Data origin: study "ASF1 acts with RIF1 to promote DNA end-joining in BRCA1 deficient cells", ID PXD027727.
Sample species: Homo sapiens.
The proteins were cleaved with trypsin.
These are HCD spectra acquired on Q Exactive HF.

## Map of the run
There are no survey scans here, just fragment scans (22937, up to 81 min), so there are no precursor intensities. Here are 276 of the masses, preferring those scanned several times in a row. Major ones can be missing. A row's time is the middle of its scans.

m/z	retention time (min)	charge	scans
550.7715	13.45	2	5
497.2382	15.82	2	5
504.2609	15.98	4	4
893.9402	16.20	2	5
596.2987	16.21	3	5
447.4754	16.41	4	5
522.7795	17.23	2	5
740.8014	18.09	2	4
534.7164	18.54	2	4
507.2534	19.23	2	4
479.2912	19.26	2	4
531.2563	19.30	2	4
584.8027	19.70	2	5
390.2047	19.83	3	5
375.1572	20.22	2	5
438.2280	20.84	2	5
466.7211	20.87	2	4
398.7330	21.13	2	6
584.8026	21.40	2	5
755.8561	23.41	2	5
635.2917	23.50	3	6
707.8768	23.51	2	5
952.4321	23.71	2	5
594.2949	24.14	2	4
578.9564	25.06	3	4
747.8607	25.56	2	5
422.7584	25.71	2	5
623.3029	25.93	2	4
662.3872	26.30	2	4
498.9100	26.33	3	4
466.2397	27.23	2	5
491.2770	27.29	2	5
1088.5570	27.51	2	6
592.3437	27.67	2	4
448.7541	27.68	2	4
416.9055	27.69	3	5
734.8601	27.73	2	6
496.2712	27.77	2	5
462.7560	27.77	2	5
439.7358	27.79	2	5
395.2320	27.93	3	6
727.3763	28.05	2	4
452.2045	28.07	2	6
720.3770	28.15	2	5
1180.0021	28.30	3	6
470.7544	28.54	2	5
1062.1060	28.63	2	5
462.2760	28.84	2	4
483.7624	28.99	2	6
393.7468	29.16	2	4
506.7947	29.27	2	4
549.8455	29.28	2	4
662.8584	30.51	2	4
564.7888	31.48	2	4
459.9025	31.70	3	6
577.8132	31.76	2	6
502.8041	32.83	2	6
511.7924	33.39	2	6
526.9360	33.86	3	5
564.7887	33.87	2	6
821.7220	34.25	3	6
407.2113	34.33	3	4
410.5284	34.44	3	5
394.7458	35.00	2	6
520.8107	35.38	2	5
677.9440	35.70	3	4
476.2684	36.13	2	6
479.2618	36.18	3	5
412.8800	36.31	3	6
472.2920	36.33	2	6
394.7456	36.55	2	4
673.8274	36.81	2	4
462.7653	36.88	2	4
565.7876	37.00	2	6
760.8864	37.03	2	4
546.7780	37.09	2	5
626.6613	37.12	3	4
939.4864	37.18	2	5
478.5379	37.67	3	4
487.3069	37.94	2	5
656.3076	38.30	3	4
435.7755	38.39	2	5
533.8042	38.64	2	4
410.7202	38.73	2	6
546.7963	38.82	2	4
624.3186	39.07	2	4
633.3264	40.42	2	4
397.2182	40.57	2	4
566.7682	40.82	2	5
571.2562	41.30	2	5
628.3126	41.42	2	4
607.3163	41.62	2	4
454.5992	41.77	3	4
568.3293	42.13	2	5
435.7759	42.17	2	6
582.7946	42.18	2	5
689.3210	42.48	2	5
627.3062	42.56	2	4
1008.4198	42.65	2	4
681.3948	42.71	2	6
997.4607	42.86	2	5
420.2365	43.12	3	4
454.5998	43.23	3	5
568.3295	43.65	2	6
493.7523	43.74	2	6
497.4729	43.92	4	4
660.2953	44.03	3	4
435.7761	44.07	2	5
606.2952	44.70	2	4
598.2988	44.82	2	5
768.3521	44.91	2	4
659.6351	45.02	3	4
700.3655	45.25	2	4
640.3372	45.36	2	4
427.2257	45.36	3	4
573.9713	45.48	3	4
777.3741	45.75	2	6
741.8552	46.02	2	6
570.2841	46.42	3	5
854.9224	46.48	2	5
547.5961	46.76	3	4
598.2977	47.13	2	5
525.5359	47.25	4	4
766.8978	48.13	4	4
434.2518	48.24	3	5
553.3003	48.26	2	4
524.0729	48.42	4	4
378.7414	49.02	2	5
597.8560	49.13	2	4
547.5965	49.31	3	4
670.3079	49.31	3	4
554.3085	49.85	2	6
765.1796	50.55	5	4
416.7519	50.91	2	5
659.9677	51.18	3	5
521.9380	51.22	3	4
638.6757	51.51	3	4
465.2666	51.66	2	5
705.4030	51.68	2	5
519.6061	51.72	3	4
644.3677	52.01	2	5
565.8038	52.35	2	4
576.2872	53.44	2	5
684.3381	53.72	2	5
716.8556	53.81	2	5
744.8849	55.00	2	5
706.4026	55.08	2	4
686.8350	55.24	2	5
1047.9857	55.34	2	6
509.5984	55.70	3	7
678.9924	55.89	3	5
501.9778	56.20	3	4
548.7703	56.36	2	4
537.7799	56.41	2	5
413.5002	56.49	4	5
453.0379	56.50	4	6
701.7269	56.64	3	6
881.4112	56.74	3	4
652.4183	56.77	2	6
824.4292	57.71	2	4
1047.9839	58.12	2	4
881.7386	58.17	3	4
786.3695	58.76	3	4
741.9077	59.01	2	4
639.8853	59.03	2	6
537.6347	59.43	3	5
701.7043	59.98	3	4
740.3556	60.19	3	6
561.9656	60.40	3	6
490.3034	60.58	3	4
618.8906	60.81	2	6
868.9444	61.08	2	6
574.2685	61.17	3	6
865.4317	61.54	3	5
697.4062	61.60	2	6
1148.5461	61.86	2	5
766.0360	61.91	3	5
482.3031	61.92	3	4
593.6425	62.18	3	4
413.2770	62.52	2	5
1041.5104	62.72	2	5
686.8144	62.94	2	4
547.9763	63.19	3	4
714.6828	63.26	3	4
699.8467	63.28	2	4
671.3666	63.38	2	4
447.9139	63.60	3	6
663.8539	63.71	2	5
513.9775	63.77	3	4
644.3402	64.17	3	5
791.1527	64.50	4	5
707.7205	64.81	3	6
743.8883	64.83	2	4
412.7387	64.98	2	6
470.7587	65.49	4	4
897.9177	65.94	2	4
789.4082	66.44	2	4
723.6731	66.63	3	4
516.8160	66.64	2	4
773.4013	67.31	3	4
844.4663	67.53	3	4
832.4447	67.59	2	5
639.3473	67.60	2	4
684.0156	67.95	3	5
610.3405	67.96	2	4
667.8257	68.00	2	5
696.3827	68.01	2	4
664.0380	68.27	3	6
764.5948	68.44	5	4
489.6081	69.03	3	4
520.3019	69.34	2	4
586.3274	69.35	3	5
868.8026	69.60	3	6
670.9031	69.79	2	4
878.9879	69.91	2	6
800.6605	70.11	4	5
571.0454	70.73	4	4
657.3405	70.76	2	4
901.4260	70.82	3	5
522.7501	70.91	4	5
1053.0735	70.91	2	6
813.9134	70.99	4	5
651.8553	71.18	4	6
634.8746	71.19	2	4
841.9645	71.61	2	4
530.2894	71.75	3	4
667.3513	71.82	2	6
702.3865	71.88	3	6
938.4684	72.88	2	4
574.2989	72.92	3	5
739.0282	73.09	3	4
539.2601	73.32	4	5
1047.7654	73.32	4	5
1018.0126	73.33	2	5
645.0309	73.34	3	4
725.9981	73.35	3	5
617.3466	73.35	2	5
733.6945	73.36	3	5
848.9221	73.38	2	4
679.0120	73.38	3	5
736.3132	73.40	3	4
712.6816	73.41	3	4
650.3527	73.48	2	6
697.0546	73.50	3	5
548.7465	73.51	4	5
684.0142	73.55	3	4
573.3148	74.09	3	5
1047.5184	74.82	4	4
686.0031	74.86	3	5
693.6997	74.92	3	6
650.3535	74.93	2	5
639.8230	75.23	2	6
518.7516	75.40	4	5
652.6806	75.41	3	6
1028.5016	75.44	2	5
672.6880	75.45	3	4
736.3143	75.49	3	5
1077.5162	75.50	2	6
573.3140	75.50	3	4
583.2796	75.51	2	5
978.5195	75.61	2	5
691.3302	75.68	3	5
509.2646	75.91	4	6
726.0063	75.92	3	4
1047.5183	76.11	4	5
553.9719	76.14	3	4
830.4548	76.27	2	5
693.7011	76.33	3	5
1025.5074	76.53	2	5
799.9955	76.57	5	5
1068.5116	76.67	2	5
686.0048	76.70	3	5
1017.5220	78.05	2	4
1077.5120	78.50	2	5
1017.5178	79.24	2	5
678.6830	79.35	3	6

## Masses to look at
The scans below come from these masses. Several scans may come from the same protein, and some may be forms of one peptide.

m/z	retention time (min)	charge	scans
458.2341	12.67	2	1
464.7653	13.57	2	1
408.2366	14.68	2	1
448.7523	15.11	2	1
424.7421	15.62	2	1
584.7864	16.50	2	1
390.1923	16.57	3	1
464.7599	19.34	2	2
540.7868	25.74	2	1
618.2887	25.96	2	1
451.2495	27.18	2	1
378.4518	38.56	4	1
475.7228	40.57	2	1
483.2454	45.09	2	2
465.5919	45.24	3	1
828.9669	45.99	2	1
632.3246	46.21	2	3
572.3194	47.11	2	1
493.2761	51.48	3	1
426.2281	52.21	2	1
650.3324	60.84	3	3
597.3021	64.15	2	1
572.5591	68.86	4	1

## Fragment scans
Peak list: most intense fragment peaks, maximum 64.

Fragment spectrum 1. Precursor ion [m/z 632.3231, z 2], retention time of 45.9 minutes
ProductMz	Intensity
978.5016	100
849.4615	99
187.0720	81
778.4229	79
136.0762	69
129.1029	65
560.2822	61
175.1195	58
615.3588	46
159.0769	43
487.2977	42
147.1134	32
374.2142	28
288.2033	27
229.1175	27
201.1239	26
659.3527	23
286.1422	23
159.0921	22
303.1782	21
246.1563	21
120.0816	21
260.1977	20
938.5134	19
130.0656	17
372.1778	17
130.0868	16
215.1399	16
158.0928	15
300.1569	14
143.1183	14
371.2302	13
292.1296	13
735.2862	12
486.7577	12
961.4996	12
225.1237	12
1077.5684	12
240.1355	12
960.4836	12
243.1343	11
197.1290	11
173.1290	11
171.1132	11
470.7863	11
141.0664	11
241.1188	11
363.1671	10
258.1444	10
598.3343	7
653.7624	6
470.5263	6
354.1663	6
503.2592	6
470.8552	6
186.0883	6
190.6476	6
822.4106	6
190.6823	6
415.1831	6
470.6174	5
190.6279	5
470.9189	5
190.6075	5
Annotation:
| m/z | ion |
|---|---|
| 978.5016 | y8 |
| 849.4615 | y7 |
| 187.0720 | b2 |
| 778.4229 | y6 |
| 136.0762 | immonium Y |
| 175.1195 | y1 |
| 615.3588 | y5 |
| 159.0769 | a2 |
| 487.2977 | y4 |
| 374.2142 | y3 |
| 229.1175 | VE internal |
| 201.1239 | VE-28 internal |
| 286.1422 | b3 |
| 303.1782 | y2 |
| 158.0928 | y1-17 |
| 300.1569 | AVE internal |
| 143.1183 | AV-28 internal |
| 292.1296 | YQ internal |
| 1077.5684 | y9 |
| 960.4836 | y8-18 |
| 171.1132 | AV internal |
| 363.1671 | AYQ internal |
| 258.1444 | a3 |
| 598.3343 | y5-17 |
| 415.1831 | b4 |
First choice: DAVEAYQLAQR (99%)
From: Deubiquitinase MYSM1 (MYSM1, Q5VVJ2)

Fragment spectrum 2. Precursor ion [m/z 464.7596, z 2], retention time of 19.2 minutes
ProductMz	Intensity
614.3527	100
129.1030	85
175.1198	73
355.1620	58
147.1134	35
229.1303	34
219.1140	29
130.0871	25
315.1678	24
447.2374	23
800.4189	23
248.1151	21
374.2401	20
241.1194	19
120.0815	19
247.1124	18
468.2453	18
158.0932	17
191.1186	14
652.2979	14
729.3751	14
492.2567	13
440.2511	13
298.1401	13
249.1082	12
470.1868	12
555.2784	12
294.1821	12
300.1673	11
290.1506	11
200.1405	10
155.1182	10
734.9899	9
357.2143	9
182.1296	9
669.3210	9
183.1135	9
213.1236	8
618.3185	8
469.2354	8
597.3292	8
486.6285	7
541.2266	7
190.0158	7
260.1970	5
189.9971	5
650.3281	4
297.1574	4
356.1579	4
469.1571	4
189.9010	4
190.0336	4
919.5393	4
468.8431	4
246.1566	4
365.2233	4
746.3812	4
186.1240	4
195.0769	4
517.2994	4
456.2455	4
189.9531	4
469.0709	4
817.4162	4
Annotation: no ion series assigned
First choice: unidentified

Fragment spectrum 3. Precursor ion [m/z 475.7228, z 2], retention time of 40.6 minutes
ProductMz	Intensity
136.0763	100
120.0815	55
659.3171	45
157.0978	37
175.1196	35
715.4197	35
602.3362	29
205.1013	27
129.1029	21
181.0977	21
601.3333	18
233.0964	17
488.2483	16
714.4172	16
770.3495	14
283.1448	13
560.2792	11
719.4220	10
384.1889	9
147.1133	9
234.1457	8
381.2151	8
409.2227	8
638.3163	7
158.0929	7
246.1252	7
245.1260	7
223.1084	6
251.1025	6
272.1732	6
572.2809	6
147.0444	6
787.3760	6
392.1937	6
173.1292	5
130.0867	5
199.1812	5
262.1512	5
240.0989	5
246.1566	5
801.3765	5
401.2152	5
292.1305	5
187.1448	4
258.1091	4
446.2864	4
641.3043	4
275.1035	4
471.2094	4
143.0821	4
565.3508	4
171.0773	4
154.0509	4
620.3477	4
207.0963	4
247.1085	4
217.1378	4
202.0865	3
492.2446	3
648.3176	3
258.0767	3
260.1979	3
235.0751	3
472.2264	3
Annotation:
| m/z | ion |
|---|---|
| 136.0763 | immonium Y |
| 120.0815 | immonium F |
| 659.3171 | y5 |
| 175.1196 | y1 |
| 770.3495 | y6-17 |
| 409.2227 | y3 |
| 158.0929 | y1-17 |
| 245.1260 | y2-17 |
| 223.1084 | SY-28 internal |
| 251.1025 | SY internal |
| 572.2809 | y4 |
| 787.3760 | y6 |
| 392.1937 | y3-17 |
| 262.1512 | y2 |
| 292.1305 | b2 |
| 641.3043 | y5-18 |
| 275.1035 | b2-17 |
First choice: YQSYFSR (99%)
From: Deubiquitinase MYSM1 (MYSM1, Q5VVJ2)

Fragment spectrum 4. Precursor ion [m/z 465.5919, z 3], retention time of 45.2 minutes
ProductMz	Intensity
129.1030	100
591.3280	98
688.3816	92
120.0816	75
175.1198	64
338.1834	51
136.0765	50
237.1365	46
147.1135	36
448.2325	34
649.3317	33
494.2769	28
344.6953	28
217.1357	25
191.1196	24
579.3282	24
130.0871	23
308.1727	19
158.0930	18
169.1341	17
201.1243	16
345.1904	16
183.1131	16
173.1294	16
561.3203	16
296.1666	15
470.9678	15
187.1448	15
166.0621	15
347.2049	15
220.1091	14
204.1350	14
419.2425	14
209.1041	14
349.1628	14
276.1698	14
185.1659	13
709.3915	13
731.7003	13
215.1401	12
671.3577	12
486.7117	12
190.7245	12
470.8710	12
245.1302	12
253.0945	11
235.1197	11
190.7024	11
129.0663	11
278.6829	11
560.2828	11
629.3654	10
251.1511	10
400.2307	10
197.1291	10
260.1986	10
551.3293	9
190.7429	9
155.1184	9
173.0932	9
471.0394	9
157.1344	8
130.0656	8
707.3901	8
Annotation:
| m/z | ion |
|---|---|
| 591.3280 | y5 |
| 688.3816 | y6 |
| 120.0816 | immonium F |
| 175.1198 | y1 |
| 237.1365 | b2 |
| 448.2325 | b5-18 |
| 494.2769 | y4 |
| 344.6953 | y6^2+ |
| 217.1357 | PF-28 internal |
| 579.3282 | b6 |
| 308.1727 | b3 |
| 158.0930 | y1-17 |
| 345.1904 | b7-18^2+ |
| 561.3203 | b6-18 |
| 296.1666 | y5^2+ |
| 187.1448 | TL-28 internal |
| 347.2049 | y3 |
| 209.1041 | HA internal |
| 215.1401 | TL internal |
| 671.3577 | y6-17 |
| 245.1302 | PF internal |
| 129.0663 | AG internal |
| 197.1291 | TL-18 internal |
| 551.3293 | a6 |
| 173.0932 | TA internal |
| 707.3901 | b7 |
First choice: VHAGTLQPPFTAR (99%)
From: Integrator complex subunit 5 (INTS5, Q6P9B9)

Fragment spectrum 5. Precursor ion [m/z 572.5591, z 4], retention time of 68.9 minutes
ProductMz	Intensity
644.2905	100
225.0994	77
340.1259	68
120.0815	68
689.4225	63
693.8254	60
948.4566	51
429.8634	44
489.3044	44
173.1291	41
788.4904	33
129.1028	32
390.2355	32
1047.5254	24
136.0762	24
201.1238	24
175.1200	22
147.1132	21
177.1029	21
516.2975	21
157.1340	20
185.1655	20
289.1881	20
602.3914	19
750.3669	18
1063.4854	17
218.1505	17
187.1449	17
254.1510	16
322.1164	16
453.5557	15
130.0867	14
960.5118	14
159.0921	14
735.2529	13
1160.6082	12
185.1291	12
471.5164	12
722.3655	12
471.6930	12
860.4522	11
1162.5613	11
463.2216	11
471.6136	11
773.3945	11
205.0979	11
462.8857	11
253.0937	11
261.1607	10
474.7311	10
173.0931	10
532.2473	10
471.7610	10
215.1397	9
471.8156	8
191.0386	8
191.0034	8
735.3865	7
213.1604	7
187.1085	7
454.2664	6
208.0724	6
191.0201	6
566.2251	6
Annotation:
| m/z | ion |
|---|---|
| 644.2905 | b11^2+ |
| 225.0994 | b2 |
| 340.1259 | b3 |
| 689.4225 | y7 |
| 693.8254 | b12^2+ |
| 429.8634 | b11^3+ |
| 489.3044 | y5 |
| 788.4904 | y8 |
| 129.1028 | y1-18 |
| 390.2355 | y4 |
| 201.1238 | y2-17 |
| 147.1132 | y1 |
| 157.1340 | AI-28 internal |
| 185.1655 | VI-28 internal |
| 289.1881 | y3 |
| 602.3914 | y6 |
| 750.3669 | b13^2+ |
| 218.1505 | y2 |
| 322.1164 | b3-18 |
| 130.0867 | y1-17 |
| 185.1291 | AI internal |
| 463.2216 | b12^3+ 13C |
| 462.8857 | b12^3+ |
| 253.0937 | HD internal |
| 173.0931 | TA internal |
| 213.1604 | VI internal |
| 187.1085 | y4-17^2+ |
| 566.2251 | b5 |
First choice: SHDPEEAIRHDVIVSIVTAAK (99%)
From: Sister chromatid cohesion protein PDS5 homolog B (PDS5B, Q9NTI5)

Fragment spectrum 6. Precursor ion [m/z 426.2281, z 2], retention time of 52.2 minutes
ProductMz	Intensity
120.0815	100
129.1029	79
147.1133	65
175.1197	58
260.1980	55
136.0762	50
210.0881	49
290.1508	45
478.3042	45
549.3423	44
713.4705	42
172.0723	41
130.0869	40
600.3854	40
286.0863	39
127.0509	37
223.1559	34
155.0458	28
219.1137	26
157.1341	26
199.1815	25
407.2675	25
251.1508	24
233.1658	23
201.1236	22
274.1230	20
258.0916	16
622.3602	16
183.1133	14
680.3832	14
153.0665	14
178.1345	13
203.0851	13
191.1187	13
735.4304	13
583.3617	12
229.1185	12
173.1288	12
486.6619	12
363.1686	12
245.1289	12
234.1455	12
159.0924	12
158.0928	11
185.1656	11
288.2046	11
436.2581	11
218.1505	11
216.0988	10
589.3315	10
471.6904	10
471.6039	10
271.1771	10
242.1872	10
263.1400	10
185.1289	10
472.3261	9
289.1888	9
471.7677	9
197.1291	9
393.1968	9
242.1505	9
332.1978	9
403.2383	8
Annotation:
| m/z | ion |
|---|---|
| 120.0815 | immonium F |
| 129.1029 | y1-18 |
| 147.1133 | y1 |
| 260.1980 | y2 |
| 290.1508 | AAF internal |
| 478.3042 | y4 |
| 549.3423 | y5 |
| 172.0723 | b2 |
| 130.0869 | y1-17 |
| 286.0863 | b3-17 |
| 155.0458 | b2-17 |
| 407.2675 | y3 |
| 274.1230 | MAA internal |
| 680.3832 | y6 |
| 242.1872 | y2-18 |
| 332.1978 | AFL internal |
| 403.2383 | AAFL internal |
First choice: GNMAAFLK (99%)
From: Integrator complex subunit 8 (INTS8, Q75QN2)

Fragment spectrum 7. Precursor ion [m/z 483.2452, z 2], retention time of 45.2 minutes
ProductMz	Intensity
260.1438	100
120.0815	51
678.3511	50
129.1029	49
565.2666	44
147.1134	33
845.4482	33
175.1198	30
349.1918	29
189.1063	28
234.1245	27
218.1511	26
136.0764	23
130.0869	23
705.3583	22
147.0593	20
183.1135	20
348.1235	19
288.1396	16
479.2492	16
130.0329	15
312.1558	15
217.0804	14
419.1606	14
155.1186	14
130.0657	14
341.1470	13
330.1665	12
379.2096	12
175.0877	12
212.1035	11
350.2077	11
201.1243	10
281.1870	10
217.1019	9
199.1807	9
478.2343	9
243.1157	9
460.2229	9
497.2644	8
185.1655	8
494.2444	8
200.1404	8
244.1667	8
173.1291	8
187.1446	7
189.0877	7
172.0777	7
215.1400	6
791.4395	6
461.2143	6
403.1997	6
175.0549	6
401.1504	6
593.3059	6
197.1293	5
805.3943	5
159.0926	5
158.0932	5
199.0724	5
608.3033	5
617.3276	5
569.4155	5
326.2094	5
Annotation:
| m/z | ion |
|---|---|
| 260.1438 | a2 |
| 678.3511 | y6 |
| 129.1029 | y1-18 |
| 565.2666 | y5 |
| 147.1134 | y1 |
| 349.1918 | y3 |
| 218.1511 | y2 |
| 130.0869 | y1-17 |
| 348.1235 | ESM internal |
| 312.1558 | LES-18 internal |
| 419.1606 | ESMA internal |
| 330.1665 | LES internal |
| 201.1243 | y2-17 |
| 200.1404 | y2-18 |
| 159.0926 | immonium W |
First choice: TWLESMAK (90%) or TWLSEMAK (5%)
The order of two neighbouring residues is in doubt.
From: Dedicator of cytokinesis protein 10 (DOCK10, Q96BY6)

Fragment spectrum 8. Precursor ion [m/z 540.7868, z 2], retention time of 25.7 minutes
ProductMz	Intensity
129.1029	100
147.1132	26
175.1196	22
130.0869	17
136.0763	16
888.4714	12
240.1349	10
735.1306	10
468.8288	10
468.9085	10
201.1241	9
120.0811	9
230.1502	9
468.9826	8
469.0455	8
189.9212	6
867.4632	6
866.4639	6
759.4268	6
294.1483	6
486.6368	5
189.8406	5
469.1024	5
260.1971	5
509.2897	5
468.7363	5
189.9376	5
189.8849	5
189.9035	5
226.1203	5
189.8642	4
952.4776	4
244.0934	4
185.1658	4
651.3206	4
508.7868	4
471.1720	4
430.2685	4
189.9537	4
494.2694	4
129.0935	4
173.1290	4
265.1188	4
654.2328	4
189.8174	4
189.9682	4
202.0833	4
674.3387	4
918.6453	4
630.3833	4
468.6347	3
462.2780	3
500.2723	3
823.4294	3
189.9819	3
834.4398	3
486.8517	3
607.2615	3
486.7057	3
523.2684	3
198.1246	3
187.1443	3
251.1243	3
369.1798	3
Annotation:
| m/z | ion |
|---|---|
| 129.1029 | y1-18 |
| 147.1132 | y1 |
| 130.0869 | y1-17 |
| 888.4714 | y8-64 |
| 240.1349 | b2-18 |
| 230.1502 | a2 |
| 759.4268 | y7-64 |
| 294.1483 | y2 |
| 509.2897 | prec-64^2+ 13C |
| 952.4776 | y8 |
| 508.7868 | prec-64^2+ |
| 430.2685 | y4-64 |
| 494.2694 | y4 |
| 674.3387 | b6 |
| 630.3833 | y6-64 |
| 823.4294 | y7 |
| 369.1798 | b3-18 |
First choice: KEESISLM(ox)K (99%)
From: Structural maintenance of chromosomes protein 3 (SMC3, Q9UQE7)

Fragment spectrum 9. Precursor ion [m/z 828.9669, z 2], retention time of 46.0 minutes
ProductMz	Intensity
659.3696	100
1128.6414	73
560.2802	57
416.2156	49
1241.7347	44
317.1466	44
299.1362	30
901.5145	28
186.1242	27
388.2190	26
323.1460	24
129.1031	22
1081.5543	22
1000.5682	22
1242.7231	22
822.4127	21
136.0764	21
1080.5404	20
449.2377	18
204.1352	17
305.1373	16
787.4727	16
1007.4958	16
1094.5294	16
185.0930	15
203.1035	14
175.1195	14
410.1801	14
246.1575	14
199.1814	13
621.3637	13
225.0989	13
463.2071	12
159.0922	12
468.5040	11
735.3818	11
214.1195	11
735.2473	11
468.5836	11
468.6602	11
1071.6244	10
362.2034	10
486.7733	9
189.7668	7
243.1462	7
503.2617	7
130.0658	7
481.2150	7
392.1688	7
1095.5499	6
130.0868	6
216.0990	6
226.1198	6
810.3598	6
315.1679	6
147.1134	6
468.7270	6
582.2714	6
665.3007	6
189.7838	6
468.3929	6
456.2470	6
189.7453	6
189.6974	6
Annotation:
| m/z | ion |
|---|---|
| 659.3696 | y7 |
| 1128.6414 | y12 |
| 416.2156 | b4 |
| 1241.7347 | y13 |
| 317.1466 | b3 |
| 299.1362 | b3-18 |
| 901.5145 | y9 |
| 186.1242 | y2-18 |
| 388.2190 | a4 |
| 129.1031 | y1-18 |
| 449.2377 | y5 |
| 204.1352 | y2 |
| 787.4727 | y8 |
| 185.0930 | b2-18 |
| 203.1035 | b2 |
| 621.3637 | y13^2+ |
| 214.1195 | NV internal |
| 1071.6244 | y11 |
| 362.2034 | y4 |
| 243.1462 | NK internal |
| 130.0868 | y1-17 |
| 216.0990 | TN internal |
| 315.1679 | TNV internal |
| 147.1134 | y1 |
| 456.2470 | PLSSA internal |
First choice: TTNVLGAVNKPLSSAGK (99%)
From: Sister chromatid cohesion protein PDS5 homolog B (PDS5B, Q9NTI5)

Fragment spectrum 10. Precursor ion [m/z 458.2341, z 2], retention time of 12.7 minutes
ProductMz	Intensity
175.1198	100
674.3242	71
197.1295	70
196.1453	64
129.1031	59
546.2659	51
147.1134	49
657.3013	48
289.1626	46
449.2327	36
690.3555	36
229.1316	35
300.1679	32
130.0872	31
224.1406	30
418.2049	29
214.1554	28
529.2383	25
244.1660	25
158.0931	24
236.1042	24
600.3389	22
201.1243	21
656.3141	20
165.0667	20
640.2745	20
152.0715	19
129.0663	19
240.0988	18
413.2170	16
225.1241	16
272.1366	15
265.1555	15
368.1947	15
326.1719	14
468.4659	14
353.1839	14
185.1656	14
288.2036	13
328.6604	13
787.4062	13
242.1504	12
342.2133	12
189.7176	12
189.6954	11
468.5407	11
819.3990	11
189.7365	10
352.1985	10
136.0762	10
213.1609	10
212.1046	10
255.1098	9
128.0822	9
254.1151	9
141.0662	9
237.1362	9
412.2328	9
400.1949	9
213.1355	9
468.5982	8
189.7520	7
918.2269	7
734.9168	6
Annotation:
| m/z | ion |
|---|---|
| 175.1198 | y1 |
| 674.3242 | y5 |
| 546.2659 | y4 |
| 657.3013 | y5-17 |
| 289.1626 | y2 |
| 449.2327 | prec-18^2+ |
| 224.1406 | b2-18 |
| 418.2049 | y3 |
| 214.1554 | a2 |
| 529.2383 | y4-17 |
| 158.0931 | y1-17 |
| 656.3141 | y5-18 |
| 225.1241 | b2-17 |
| 272.1366 | y2-17 |
| 353.1839 | b3-17 |
| 328.6604 | y5-18^2+ |
| 787.4062 | y6 |
| 242.1504 | b2 |
| 342.2133 | a3 |
| 352.1985 | b3-18 |
| 400.1949 | y3-18 |
First choice: QLQQENR (90%)
From: Structural maintenance of chromosomes protein 3 (SMC3, Q9UQE7)

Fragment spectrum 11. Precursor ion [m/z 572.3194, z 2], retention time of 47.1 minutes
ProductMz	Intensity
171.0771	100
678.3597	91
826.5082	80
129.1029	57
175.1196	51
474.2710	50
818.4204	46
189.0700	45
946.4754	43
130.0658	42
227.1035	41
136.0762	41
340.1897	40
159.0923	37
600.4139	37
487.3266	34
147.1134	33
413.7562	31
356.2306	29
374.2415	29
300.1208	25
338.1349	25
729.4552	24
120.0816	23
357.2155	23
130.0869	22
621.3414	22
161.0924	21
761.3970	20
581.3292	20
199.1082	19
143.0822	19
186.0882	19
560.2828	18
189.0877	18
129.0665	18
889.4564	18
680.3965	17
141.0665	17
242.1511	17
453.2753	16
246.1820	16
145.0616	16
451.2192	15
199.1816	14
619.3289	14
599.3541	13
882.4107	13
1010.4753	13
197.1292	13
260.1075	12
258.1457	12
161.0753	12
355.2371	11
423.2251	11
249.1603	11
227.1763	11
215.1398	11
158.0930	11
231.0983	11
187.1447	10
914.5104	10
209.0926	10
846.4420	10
Annotation:
| m/z | ion |
|---|---|
| 171.0771 | b2-18 |
| 826.5082 | y7 |
| 129.1029 | y1-18 |
| 340.1897 | PEL internal |
| 600.4139 | y5 |
| 487.3266 | y4 |
| 147.1134 | y1 |
| 413.7562 | y7^2+ |
| 356.2306 | y3-18 |
| 374.2415 | y3 |
| 300.1208 | b3-18 |
| 729.4552 | y6 |
| 357.2155 | y3-17 |
| 130.0869 | y1-17 |
| 161.0924 | a2 |
| 581.3292 | PELIQ internal |
| 189.0877 | b2 |
| 680.3965 | PELIQV internal |
| 453.2753 | PELI internal |
| 246.1820 | y2 |
| 355.2371 | LIQ internal |
First choice: STEPELIQVK (99%)
From: Neutral amino acid transporter B(0) (SLC1A5, Q15758)
Likely also present: MGAGM(ox)GFGLER [z=2] - y1 175.1196, b2 189.0700, b3 260.1075, y4 474.2710, y5 621.3414, y6 678.3597, y10 1010.4753

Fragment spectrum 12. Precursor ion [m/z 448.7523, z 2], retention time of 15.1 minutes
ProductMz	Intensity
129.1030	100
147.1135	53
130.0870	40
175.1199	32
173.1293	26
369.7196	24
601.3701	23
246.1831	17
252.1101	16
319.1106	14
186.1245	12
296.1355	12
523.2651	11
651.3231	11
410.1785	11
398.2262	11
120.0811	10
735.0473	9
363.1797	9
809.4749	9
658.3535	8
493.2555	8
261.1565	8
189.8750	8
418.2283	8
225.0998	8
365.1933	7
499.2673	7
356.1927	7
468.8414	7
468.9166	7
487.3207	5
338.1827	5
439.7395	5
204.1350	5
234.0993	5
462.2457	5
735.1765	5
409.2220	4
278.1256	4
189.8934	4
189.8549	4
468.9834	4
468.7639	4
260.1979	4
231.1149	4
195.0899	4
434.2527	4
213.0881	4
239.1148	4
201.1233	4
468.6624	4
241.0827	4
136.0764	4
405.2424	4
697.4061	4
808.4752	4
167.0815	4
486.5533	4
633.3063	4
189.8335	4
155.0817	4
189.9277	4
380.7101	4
Annotation:
| m/z | ion |
|---|---|
| 129.1030 | y1-18 |
| 147.1135 | y1 |
| 130.0870 | y1-17 |
| 369.7196 | y6^2+ |
| 601.3701 | y5 |
| 246.1831 | y2 |
| 296.1355 | b3 |
| 523.2651 | b5 |
| 651.3231 | b6 |
| 410.1785 | b4 |
| 398.2262 | y7^2+ |
| 493.2555 | HNLQ internal |
| 365.1933 | HNL internal |
| 356.1927 | NLQ internal |
| 487.3207 | y4 |
| 439.7395 | prec-18^2+ |
| 278.1256 | b3-18 |
| 633.3063 | b6-18 |
First choice: TGHNLQVK (99%)
From: Deubiquitinase MYSM1 (MYSM1, Q5VVJ2)

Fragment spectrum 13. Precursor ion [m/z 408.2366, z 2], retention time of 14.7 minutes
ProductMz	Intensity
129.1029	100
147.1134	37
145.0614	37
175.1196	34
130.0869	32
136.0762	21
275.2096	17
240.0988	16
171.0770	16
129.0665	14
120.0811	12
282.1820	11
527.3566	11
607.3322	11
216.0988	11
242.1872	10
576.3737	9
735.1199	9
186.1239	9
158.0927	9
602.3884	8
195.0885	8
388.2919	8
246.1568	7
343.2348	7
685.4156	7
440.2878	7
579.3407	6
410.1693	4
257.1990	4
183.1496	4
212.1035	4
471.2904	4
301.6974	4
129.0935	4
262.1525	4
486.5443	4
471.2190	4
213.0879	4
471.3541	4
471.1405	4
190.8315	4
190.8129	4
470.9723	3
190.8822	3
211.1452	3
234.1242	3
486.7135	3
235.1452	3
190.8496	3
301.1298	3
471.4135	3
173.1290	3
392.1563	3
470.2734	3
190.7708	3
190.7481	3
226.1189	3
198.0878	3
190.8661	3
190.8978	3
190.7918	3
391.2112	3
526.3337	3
Annotation:
| m/z | ion |
|---|---|
| 129.1029 | y1-18 |
| 147.1134 | y1 |
| 130.0869 | y1-17 |
| 275.2096 | y2 |
| 240.0988 | b2 |
| 576.3737 | y5 |
| 388.2919 | y3 |
| 343.2348 | TLK internal |
| 410.1693 | b4-18 |
| 257.1990 | y2-18 |
| 212.1035 | a2 |
First choice: (pyro)-QQSTLKK (98%)
From: Nucleolar complex protein 3 homolog (NOC3L, Q8WTT2)

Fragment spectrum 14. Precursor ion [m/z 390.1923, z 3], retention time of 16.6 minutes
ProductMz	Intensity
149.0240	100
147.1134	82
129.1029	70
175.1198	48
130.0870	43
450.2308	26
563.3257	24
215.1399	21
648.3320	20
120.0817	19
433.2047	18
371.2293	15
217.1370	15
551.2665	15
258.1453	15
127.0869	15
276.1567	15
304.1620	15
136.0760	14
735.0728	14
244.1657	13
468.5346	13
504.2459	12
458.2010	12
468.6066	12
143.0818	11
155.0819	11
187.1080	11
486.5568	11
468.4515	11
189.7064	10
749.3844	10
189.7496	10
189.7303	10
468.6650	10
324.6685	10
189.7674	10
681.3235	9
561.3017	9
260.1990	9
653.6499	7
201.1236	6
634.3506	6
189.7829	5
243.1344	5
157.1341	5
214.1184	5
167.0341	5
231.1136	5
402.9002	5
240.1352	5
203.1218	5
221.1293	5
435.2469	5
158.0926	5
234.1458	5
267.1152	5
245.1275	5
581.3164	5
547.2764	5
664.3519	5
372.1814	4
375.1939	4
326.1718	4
Annotation:
| m/z | ion |
|---|---|
| 175.1198 | y1 |
| 648.3320 | y5 |
| 120.0817 | immonium F |
| 433.2047 | y3 |
| 304.1620 | y2 |
| 504.2459 | y8-17^2+ |
| 749.3844 | y6 |
| 324.6685 | y5^2+ |
| 561.3017 | y4 |
| 158.0926 | y1-17 |
| 245.1275 | a3 |
| 375.1939 | y6^2+ |
First choice: GSQFTSKEER (99%)
From: Structural maintenance of chromosomes protein 3 (SMC3, Q9UQE7)

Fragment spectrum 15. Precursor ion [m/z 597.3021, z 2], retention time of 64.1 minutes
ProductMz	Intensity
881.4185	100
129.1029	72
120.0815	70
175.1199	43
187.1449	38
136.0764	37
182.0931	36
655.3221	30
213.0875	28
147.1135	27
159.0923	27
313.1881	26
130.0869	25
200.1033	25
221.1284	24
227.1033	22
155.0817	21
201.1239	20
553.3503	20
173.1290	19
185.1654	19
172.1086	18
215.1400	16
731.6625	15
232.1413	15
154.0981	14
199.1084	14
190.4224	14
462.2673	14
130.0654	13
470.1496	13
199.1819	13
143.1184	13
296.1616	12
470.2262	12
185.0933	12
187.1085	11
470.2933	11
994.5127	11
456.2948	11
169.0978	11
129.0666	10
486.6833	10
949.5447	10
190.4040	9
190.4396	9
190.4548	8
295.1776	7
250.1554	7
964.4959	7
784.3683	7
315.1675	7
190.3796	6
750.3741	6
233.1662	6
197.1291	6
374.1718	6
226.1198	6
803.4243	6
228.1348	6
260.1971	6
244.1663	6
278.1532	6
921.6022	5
Annotation:
| m/z | ion |
|---|---|
| 881.4185 | y7 |
| 120.0815 | immonium F |
| 175.1199 | y1 |
| 182.0931 | b2-18 |
| 655.3221 | y5 |
| 313.1881 | b3 |
| 200.1033 | b2 |
| 172.1086 | a2 |
| 232.1413 | y2 |
| 296.1616 | b3-17 |
| 295.1776 | b3-18 |
| 784.3683 | y6 |
| 374.1718 | PEF internal |
First choice: QAIPEFFEGR (99%)
From: Deubiquitinase MYSM1 (MYSM1, Q5VVJ2)

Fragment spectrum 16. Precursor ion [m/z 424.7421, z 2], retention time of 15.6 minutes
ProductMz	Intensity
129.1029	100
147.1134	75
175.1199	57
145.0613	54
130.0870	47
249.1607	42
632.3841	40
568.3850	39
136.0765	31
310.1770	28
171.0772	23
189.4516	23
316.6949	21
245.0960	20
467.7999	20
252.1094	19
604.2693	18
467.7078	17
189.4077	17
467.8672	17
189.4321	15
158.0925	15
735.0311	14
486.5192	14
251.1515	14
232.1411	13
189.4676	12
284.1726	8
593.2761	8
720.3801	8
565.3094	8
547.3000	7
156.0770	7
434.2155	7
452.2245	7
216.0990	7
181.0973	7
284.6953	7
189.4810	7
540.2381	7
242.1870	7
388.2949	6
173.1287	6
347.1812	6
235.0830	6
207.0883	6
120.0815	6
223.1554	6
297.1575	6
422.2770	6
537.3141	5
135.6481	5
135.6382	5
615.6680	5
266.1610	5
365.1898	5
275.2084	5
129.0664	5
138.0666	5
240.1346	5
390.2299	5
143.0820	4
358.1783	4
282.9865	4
Annotation:
| m/z | ion |
|---|---|
| 129.1029 | y1-18 |
| 147.1134 | y1 |
| 130.0870 | y1-17 |
| 252.1094 | b2 |
| 284.1726 | y2 |
| 565.3094 | b5 |
| 547.3000 | b5-18 |
| 434.2155 | b4-18 |
| 452.2245 | b4 |
| 347.1812 | b3-18 |
| 235.0830 | b2-17 |
| 537.3141 | a5 |
| 266.1610 | y2-18 |
| 365.1898 | b3 |
First choice: HNLSLHK (98%)
From: Forkhead box protein P1 (FOXP1, Q9H334) (or a close relative)

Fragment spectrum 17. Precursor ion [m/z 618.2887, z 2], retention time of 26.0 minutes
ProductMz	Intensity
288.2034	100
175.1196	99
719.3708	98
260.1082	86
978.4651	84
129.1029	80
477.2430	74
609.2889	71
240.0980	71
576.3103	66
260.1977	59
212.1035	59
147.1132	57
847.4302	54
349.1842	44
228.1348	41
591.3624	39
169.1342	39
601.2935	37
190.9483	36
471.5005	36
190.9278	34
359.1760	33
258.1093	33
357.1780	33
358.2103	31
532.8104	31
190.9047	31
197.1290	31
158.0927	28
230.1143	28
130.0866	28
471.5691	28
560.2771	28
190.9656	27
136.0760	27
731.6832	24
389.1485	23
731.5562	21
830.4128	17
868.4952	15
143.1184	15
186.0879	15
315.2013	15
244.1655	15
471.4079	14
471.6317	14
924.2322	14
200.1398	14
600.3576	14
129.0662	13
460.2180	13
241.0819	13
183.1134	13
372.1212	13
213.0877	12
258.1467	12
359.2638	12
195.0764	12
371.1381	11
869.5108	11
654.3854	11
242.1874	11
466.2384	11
Annotation:
| m/z | ion |
|---|---|
| 175.1196 | y1 |
| 719.3708 | y6 |
| 978.4651 | y8 |
| 477.2430 | y4 |
| 609.2889 | prec-18^2+ |
| 240.0980 | b2-18 |
| 576.3103 | y5 |
| 847.4302 | y7 |
| 349.1842 | y3 |
| 258.1093 | b2 |
| 158.0927 | y1-17 |
| 230.1143 | a2 |
| 389.1485 | b3 |
| 460.2180 | y4-17 |
| 241.0819 | b2-17 |
| 372.1212 | b3-17 |
| 371.1381 | b3-18 |
First choice: QEMQE(me)VQSSR (90%)
From: Heterogeneous nuclear ribonucleoproteins A2/B1 (HNRNPA2B1, P22626)

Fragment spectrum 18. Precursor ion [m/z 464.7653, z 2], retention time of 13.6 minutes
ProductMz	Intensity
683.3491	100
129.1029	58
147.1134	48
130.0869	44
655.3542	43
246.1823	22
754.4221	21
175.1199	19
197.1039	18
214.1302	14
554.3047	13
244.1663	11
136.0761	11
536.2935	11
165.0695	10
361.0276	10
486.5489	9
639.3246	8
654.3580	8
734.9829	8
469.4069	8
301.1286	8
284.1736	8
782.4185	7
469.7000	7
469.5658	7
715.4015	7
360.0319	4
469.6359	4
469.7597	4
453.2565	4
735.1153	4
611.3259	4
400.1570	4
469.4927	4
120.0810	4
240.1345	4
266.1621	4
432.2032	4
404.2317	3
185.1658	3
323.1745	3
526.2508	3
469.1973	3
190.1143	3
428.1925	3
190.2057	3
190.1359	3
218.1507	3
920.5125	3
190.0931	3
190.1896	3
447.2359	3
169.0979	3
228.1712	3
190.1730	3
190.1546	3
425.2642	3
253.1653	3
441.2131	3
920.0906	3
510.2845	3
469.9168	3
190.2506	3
Annotation:
| m/z | ion |
|---|---|
| 683.3491 | b7 |
| 129.1029 | y1-18 |
| 147.1134 | y1 |
| 130.0869 | y1-17 |
| 655.3542 | a7 |
| 246.1823 | y2 |
| 754.4221 | a8 |
| 197.1039 | b2-17 |
| 214.1302 | b2 |
| 554.3047 | b6 |
| 536.2935 | b6-18 |
| 782.4185 | b8 |
| 715.4015 | y7 |
| 453.2565 | b5 |
| 240.1345 | PAA internal |
| 169.0979 | PA internal |
| 228.1712 | y2-18 |
| 425.2642 | a5 |
First choice: GRPAATEVK (99%)
From: PC4 and SFRS1-interacting protein (PSIP1, O75475)

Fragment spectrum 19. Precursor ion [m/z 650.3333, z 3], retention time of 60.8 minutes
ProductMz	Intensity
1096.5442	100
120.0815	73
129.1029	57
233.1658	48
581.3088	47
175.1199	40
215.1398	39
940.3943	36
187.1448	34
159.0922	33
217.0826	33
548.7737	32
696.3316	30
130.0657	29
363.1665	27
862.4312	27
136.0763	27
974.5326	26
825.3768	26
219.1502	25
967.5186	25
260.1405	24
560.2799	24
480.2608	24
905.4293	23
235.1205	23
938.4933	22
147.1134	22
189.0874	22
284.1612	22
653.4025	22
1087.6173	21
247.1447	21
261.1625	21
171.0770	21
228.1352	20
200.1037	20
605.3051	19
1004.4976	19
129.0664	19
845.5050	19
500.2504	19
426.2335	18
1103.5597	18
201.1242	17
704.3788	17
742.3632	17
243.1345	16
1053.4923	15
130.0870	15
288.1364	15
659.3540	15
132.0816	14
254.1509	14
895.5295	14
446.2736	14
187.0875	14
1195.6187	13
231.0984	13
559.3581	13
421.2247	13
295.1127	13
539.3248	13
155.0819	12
Annotation:
| m/z | ion |
|---|---|
| 1096.5442 | y9 |
| 120.0815 | immonium F |
| 233.1658 | a2 |
| 175.1199 | y1 |
| 548.7737 | y9^2+ |
| 363.1665 | AQY internal |
| 862.4312 | y7 |
| 136.0763 | immonium Y |
| 261.1625 | b2 |
| 605.3051 | b5-18 |
| 500.2504 | y8^2+ |
| 1195.6187 | y10 |
First choice: IFAQYMVPHNLETTER (90%)
From: Sister chromatid cohesion protein PDS5 homolog B (PDS5B, Q9NTI5)

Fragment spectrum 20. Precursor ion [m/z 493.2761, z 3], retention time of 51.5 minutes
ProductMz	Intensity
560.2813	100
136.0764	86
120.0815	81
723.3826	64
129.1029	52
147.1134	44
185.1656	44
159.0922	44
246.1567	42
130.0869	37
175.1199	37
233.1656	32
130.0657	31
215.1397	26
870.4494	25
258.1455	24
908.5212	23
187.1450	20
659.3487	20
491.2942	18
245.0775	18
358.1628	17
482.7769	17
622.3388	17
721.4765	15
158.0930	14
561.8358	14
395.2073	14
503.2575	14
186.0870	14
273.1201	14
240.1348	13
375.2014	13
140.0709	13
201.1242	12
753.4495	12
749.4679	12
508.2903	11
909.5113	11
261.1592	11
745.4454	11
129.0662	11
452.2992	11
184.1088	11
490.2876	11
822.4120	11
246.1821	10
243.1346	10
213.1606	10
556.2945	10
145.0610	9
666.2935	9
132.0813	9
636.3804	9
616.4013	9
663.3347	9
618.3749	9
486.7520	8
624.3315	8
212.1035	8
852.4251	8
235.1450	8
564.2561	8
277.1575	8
Annotation:
| m/z | ion |
|---|---|
| 560.2813 | b9^2+ |
| 136.0764 | immonium Y |
| 129.1029 | y1-18 |
| 147.1134 | y1 |
| 185.1656 | a2 |
| 130.0869 | y1-17 |
| 908.5212 | y7 |
| 358.1628 | IED internal |
| 745.4454 | y6 |
| 246.1821 | y2 |
| 213.1606 | b2 |
| 616.4013 | y5 |
| 486.7520 | b8-18^2+ |
| 624.3315 | y10-18^2+ |
First choice: VIEDIYEKEIVK (99%)
From: RNA helicase aquarius (AQR, O60306)

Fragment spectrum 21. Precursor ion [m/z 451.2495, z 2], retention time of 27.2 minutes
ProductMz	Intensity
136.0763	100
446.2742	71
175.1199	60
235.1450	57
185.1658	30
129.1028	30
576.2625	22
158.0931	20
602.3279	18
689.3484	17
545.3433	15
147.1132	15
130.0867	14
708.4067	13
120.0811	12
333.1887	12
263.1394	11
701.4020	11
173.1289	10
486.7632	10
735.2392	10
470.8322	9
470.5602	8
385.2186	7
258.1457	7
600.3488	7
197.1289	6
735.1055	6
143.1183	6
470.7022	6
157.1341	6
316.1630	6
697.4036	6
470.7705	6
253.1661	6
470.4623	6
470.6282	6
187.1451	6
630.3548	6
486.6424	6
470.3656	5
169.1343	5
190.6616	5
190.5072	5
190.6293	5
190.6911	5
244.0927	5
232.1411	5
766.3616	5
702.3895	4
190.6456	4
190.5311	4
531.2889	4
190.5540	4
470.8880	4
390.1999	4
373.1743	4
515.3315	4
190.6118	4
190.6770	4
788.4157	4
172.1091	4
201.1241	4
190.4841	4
Annotation: no ion series assigned
First choice: no reliable match

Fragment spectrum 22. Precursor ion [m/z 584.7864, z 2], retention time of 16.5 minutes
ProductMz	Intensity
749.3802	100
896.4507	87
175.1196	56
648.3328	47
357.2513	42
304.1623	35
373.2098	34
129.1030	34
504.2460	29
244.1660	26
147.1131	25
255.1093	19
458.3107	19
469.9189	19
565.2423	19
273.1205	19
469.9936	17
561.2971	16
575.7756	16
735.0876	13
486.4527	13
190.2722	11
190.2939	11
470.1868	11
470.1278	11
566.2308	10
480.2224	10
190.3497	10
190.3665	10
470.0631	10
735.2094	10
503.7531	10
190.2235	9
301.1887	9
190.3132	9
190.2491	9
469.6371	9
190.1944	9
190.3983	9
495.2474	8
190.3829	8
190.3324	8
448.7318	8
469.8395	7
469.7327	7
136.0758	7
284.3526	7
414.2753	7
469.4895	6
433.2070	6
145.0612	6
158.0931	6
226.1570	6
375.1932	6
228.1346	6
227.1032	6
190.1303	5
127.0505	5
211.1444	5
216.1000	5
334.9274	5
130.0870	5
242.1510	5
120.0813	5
The same neutral mass as scan 14, in a different charge state and at about the same time. The peaks in common include scan 14's y1, y2, y3, y4, y5, y6 and y6^2+.
Annotation:
| m/z | ion |
|---|---|
| 749.3802 | y6 |
| 896.4507 | y7 |
| 175.1196 | y1 |
| 648.3328 | y5 |
| 304.1623 | y2 |
| 504.2460 | y8-17^2+ |
| 255.1093 | b3-18 |
| 273.1205 | b3 |
| 561.2971 | y4 |
| 575.7756 | prec-18^2+ |
| 503.7531 | y8-18^2+ |
| 448.7318 | y7^2+ |
| 433.2070 | y3 |
| 145.0612 | b2 |
| 158.0931 | y1-17 |
| 375.1932 | y6^2+ |
| 127.0505 | b2-18 |
| 216.1000 | SQ internal |
| 120.0813 | immonium F |
First choice: GSQFTSKEER (99%)
From: Structural maintenance of chromosomes protein 3 (SMC3, Q9UQE7)

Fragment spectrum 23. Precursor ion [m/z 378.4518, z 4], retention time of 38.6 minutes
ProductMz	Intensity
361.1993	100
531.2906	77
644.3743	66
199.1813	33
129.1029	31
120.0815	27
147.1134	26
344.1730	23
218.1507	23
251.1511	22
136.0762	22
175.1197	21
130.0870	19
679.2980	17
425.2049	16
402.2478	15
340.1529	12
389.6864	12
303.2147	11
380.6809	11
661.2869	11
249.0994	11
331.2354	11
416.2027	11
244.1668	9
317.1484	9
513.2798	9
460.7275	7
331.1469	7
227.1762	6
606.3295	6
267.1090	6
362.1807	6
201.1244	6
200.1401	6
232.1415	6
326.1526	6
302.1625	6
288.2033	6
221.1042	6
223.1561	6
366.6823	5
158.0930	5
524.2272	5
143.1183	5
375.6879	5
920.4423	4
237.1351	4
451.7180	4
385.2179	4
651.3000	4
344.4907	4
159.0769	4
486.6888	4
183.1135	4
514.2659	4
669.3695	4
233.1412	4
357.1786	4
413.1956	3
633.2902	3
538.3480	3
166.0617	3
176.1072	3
Annotation:
| m/z | ion |
|---|---|
| 129.1029 | y1-18 |
| 120.0815 | immonium F |
| 147.1134 | y1 |
| 218.1507 | y2 |
| 136.0762 | immonium Y |
| 130.0870 | y1-17 |
| 679.2980 | b5 |
| 425.2049 | b7^2+ |
| 340.1529 | b5^2+ |
| 389.6864 | b6^2+ |
| 380.6809 | b6-18^2+ |
| 661.2869 | b5-18 |
| 249.0994 | b2-18 |
| 331.2354 | y3 |
| 416.2027 | b7-18^2+ |
| 460.7275 | b8^2+ |
| 331.1469 | b5-18^2+ |
| 267.1090 | b2 |
| 201.1244 | y2-17 |
| 200.1401 | y2-18 |
| 524.2272 | b4-18 |
| 920.4423 | b8 |
| 451.7180 | b8-18^2+ |
| 651.3000 | a5 |
| 413.1956 | HFQ internal |
First choice: EHFQHVAAPYIAK (99%)
From: Activity-dependent neuroprotector homeobox protein (ADNP, Q9H2P0)

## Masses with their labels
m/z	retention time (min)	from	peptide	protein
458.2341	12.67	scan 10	QLQQENR	SMC3
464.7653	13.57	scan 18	GRPAATEVK	PSIP1
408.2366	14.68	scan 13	(pyro)-QQSTLKK	NOC3L
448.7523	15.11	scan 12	TGHNLQVK	MYSM1
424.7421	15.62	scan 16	HNLSLHK	FOXP1 (or a close relative)
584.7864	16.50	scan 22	GSQFTSKEER	SMC3
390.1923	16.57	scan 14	GSQFTSKEER	SMC3
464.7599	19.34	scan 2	unassigned	-
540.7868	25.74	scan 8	KEESISLM(ox)K	SMC3
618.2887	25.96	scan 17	QEMQE(me)VQSSR	HNRNPA2B1
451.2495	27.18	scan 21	unassigned	-
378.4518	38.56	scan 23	EHFQHVAAPYIAK	ADNP
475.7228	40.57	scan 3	YQSYFSR	MYSM1
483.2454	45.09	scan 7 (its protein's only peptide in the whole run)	TWLESMAK	DOCK10 (rests on one peptide)
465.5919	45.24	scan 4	VHAGTLQPPFTAR	INTS5
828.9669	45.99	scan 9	TTNVLGAVNKPLSSAGK	PDS5B
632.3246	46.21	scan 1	DAVEAYQLAQR	MYSM1
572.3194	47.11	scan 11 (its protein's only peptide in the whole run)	STEPELIQVK	SLC1A5 (rests on one peptide)
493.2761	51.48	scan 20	VIEDIYEKEIVK	AQR
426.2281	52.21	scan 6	GNMAAFLK	INTS8
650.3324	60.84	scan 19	IFAQYMVPHNLETTER	PDS5B
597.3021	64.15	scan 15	QAIPEFFEGR	MYSM1
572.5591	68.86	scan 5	SHDPEEAIRHDVIVSIVTAAK	PDS5B

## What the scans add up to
- Scans 1, 3, 12 and 15: 4 peptides of Deubiquitinase MYSM1 (MYSM1, Q5VVJ2). These scans cover residues 180-187, 392-401, 484-494 and 676-682 of its 828 residues.
- Scans 5, 9 and 19: 3 peptides of Sister chromatid cohesion protein PDS5 homolog B (PDS5B, Q9NTI5). These scans cover residues 359-379, 458-473 and 1127-1143 of its 1447 residues.
- Scans 8, 10, 14 and 22: 3 peptides of Structural maintenance of chromosomes protein 3 (SMC3, Q9UQE7). These scans cover residues 172-180, 382-391 and 806-812 of its 1217 residues.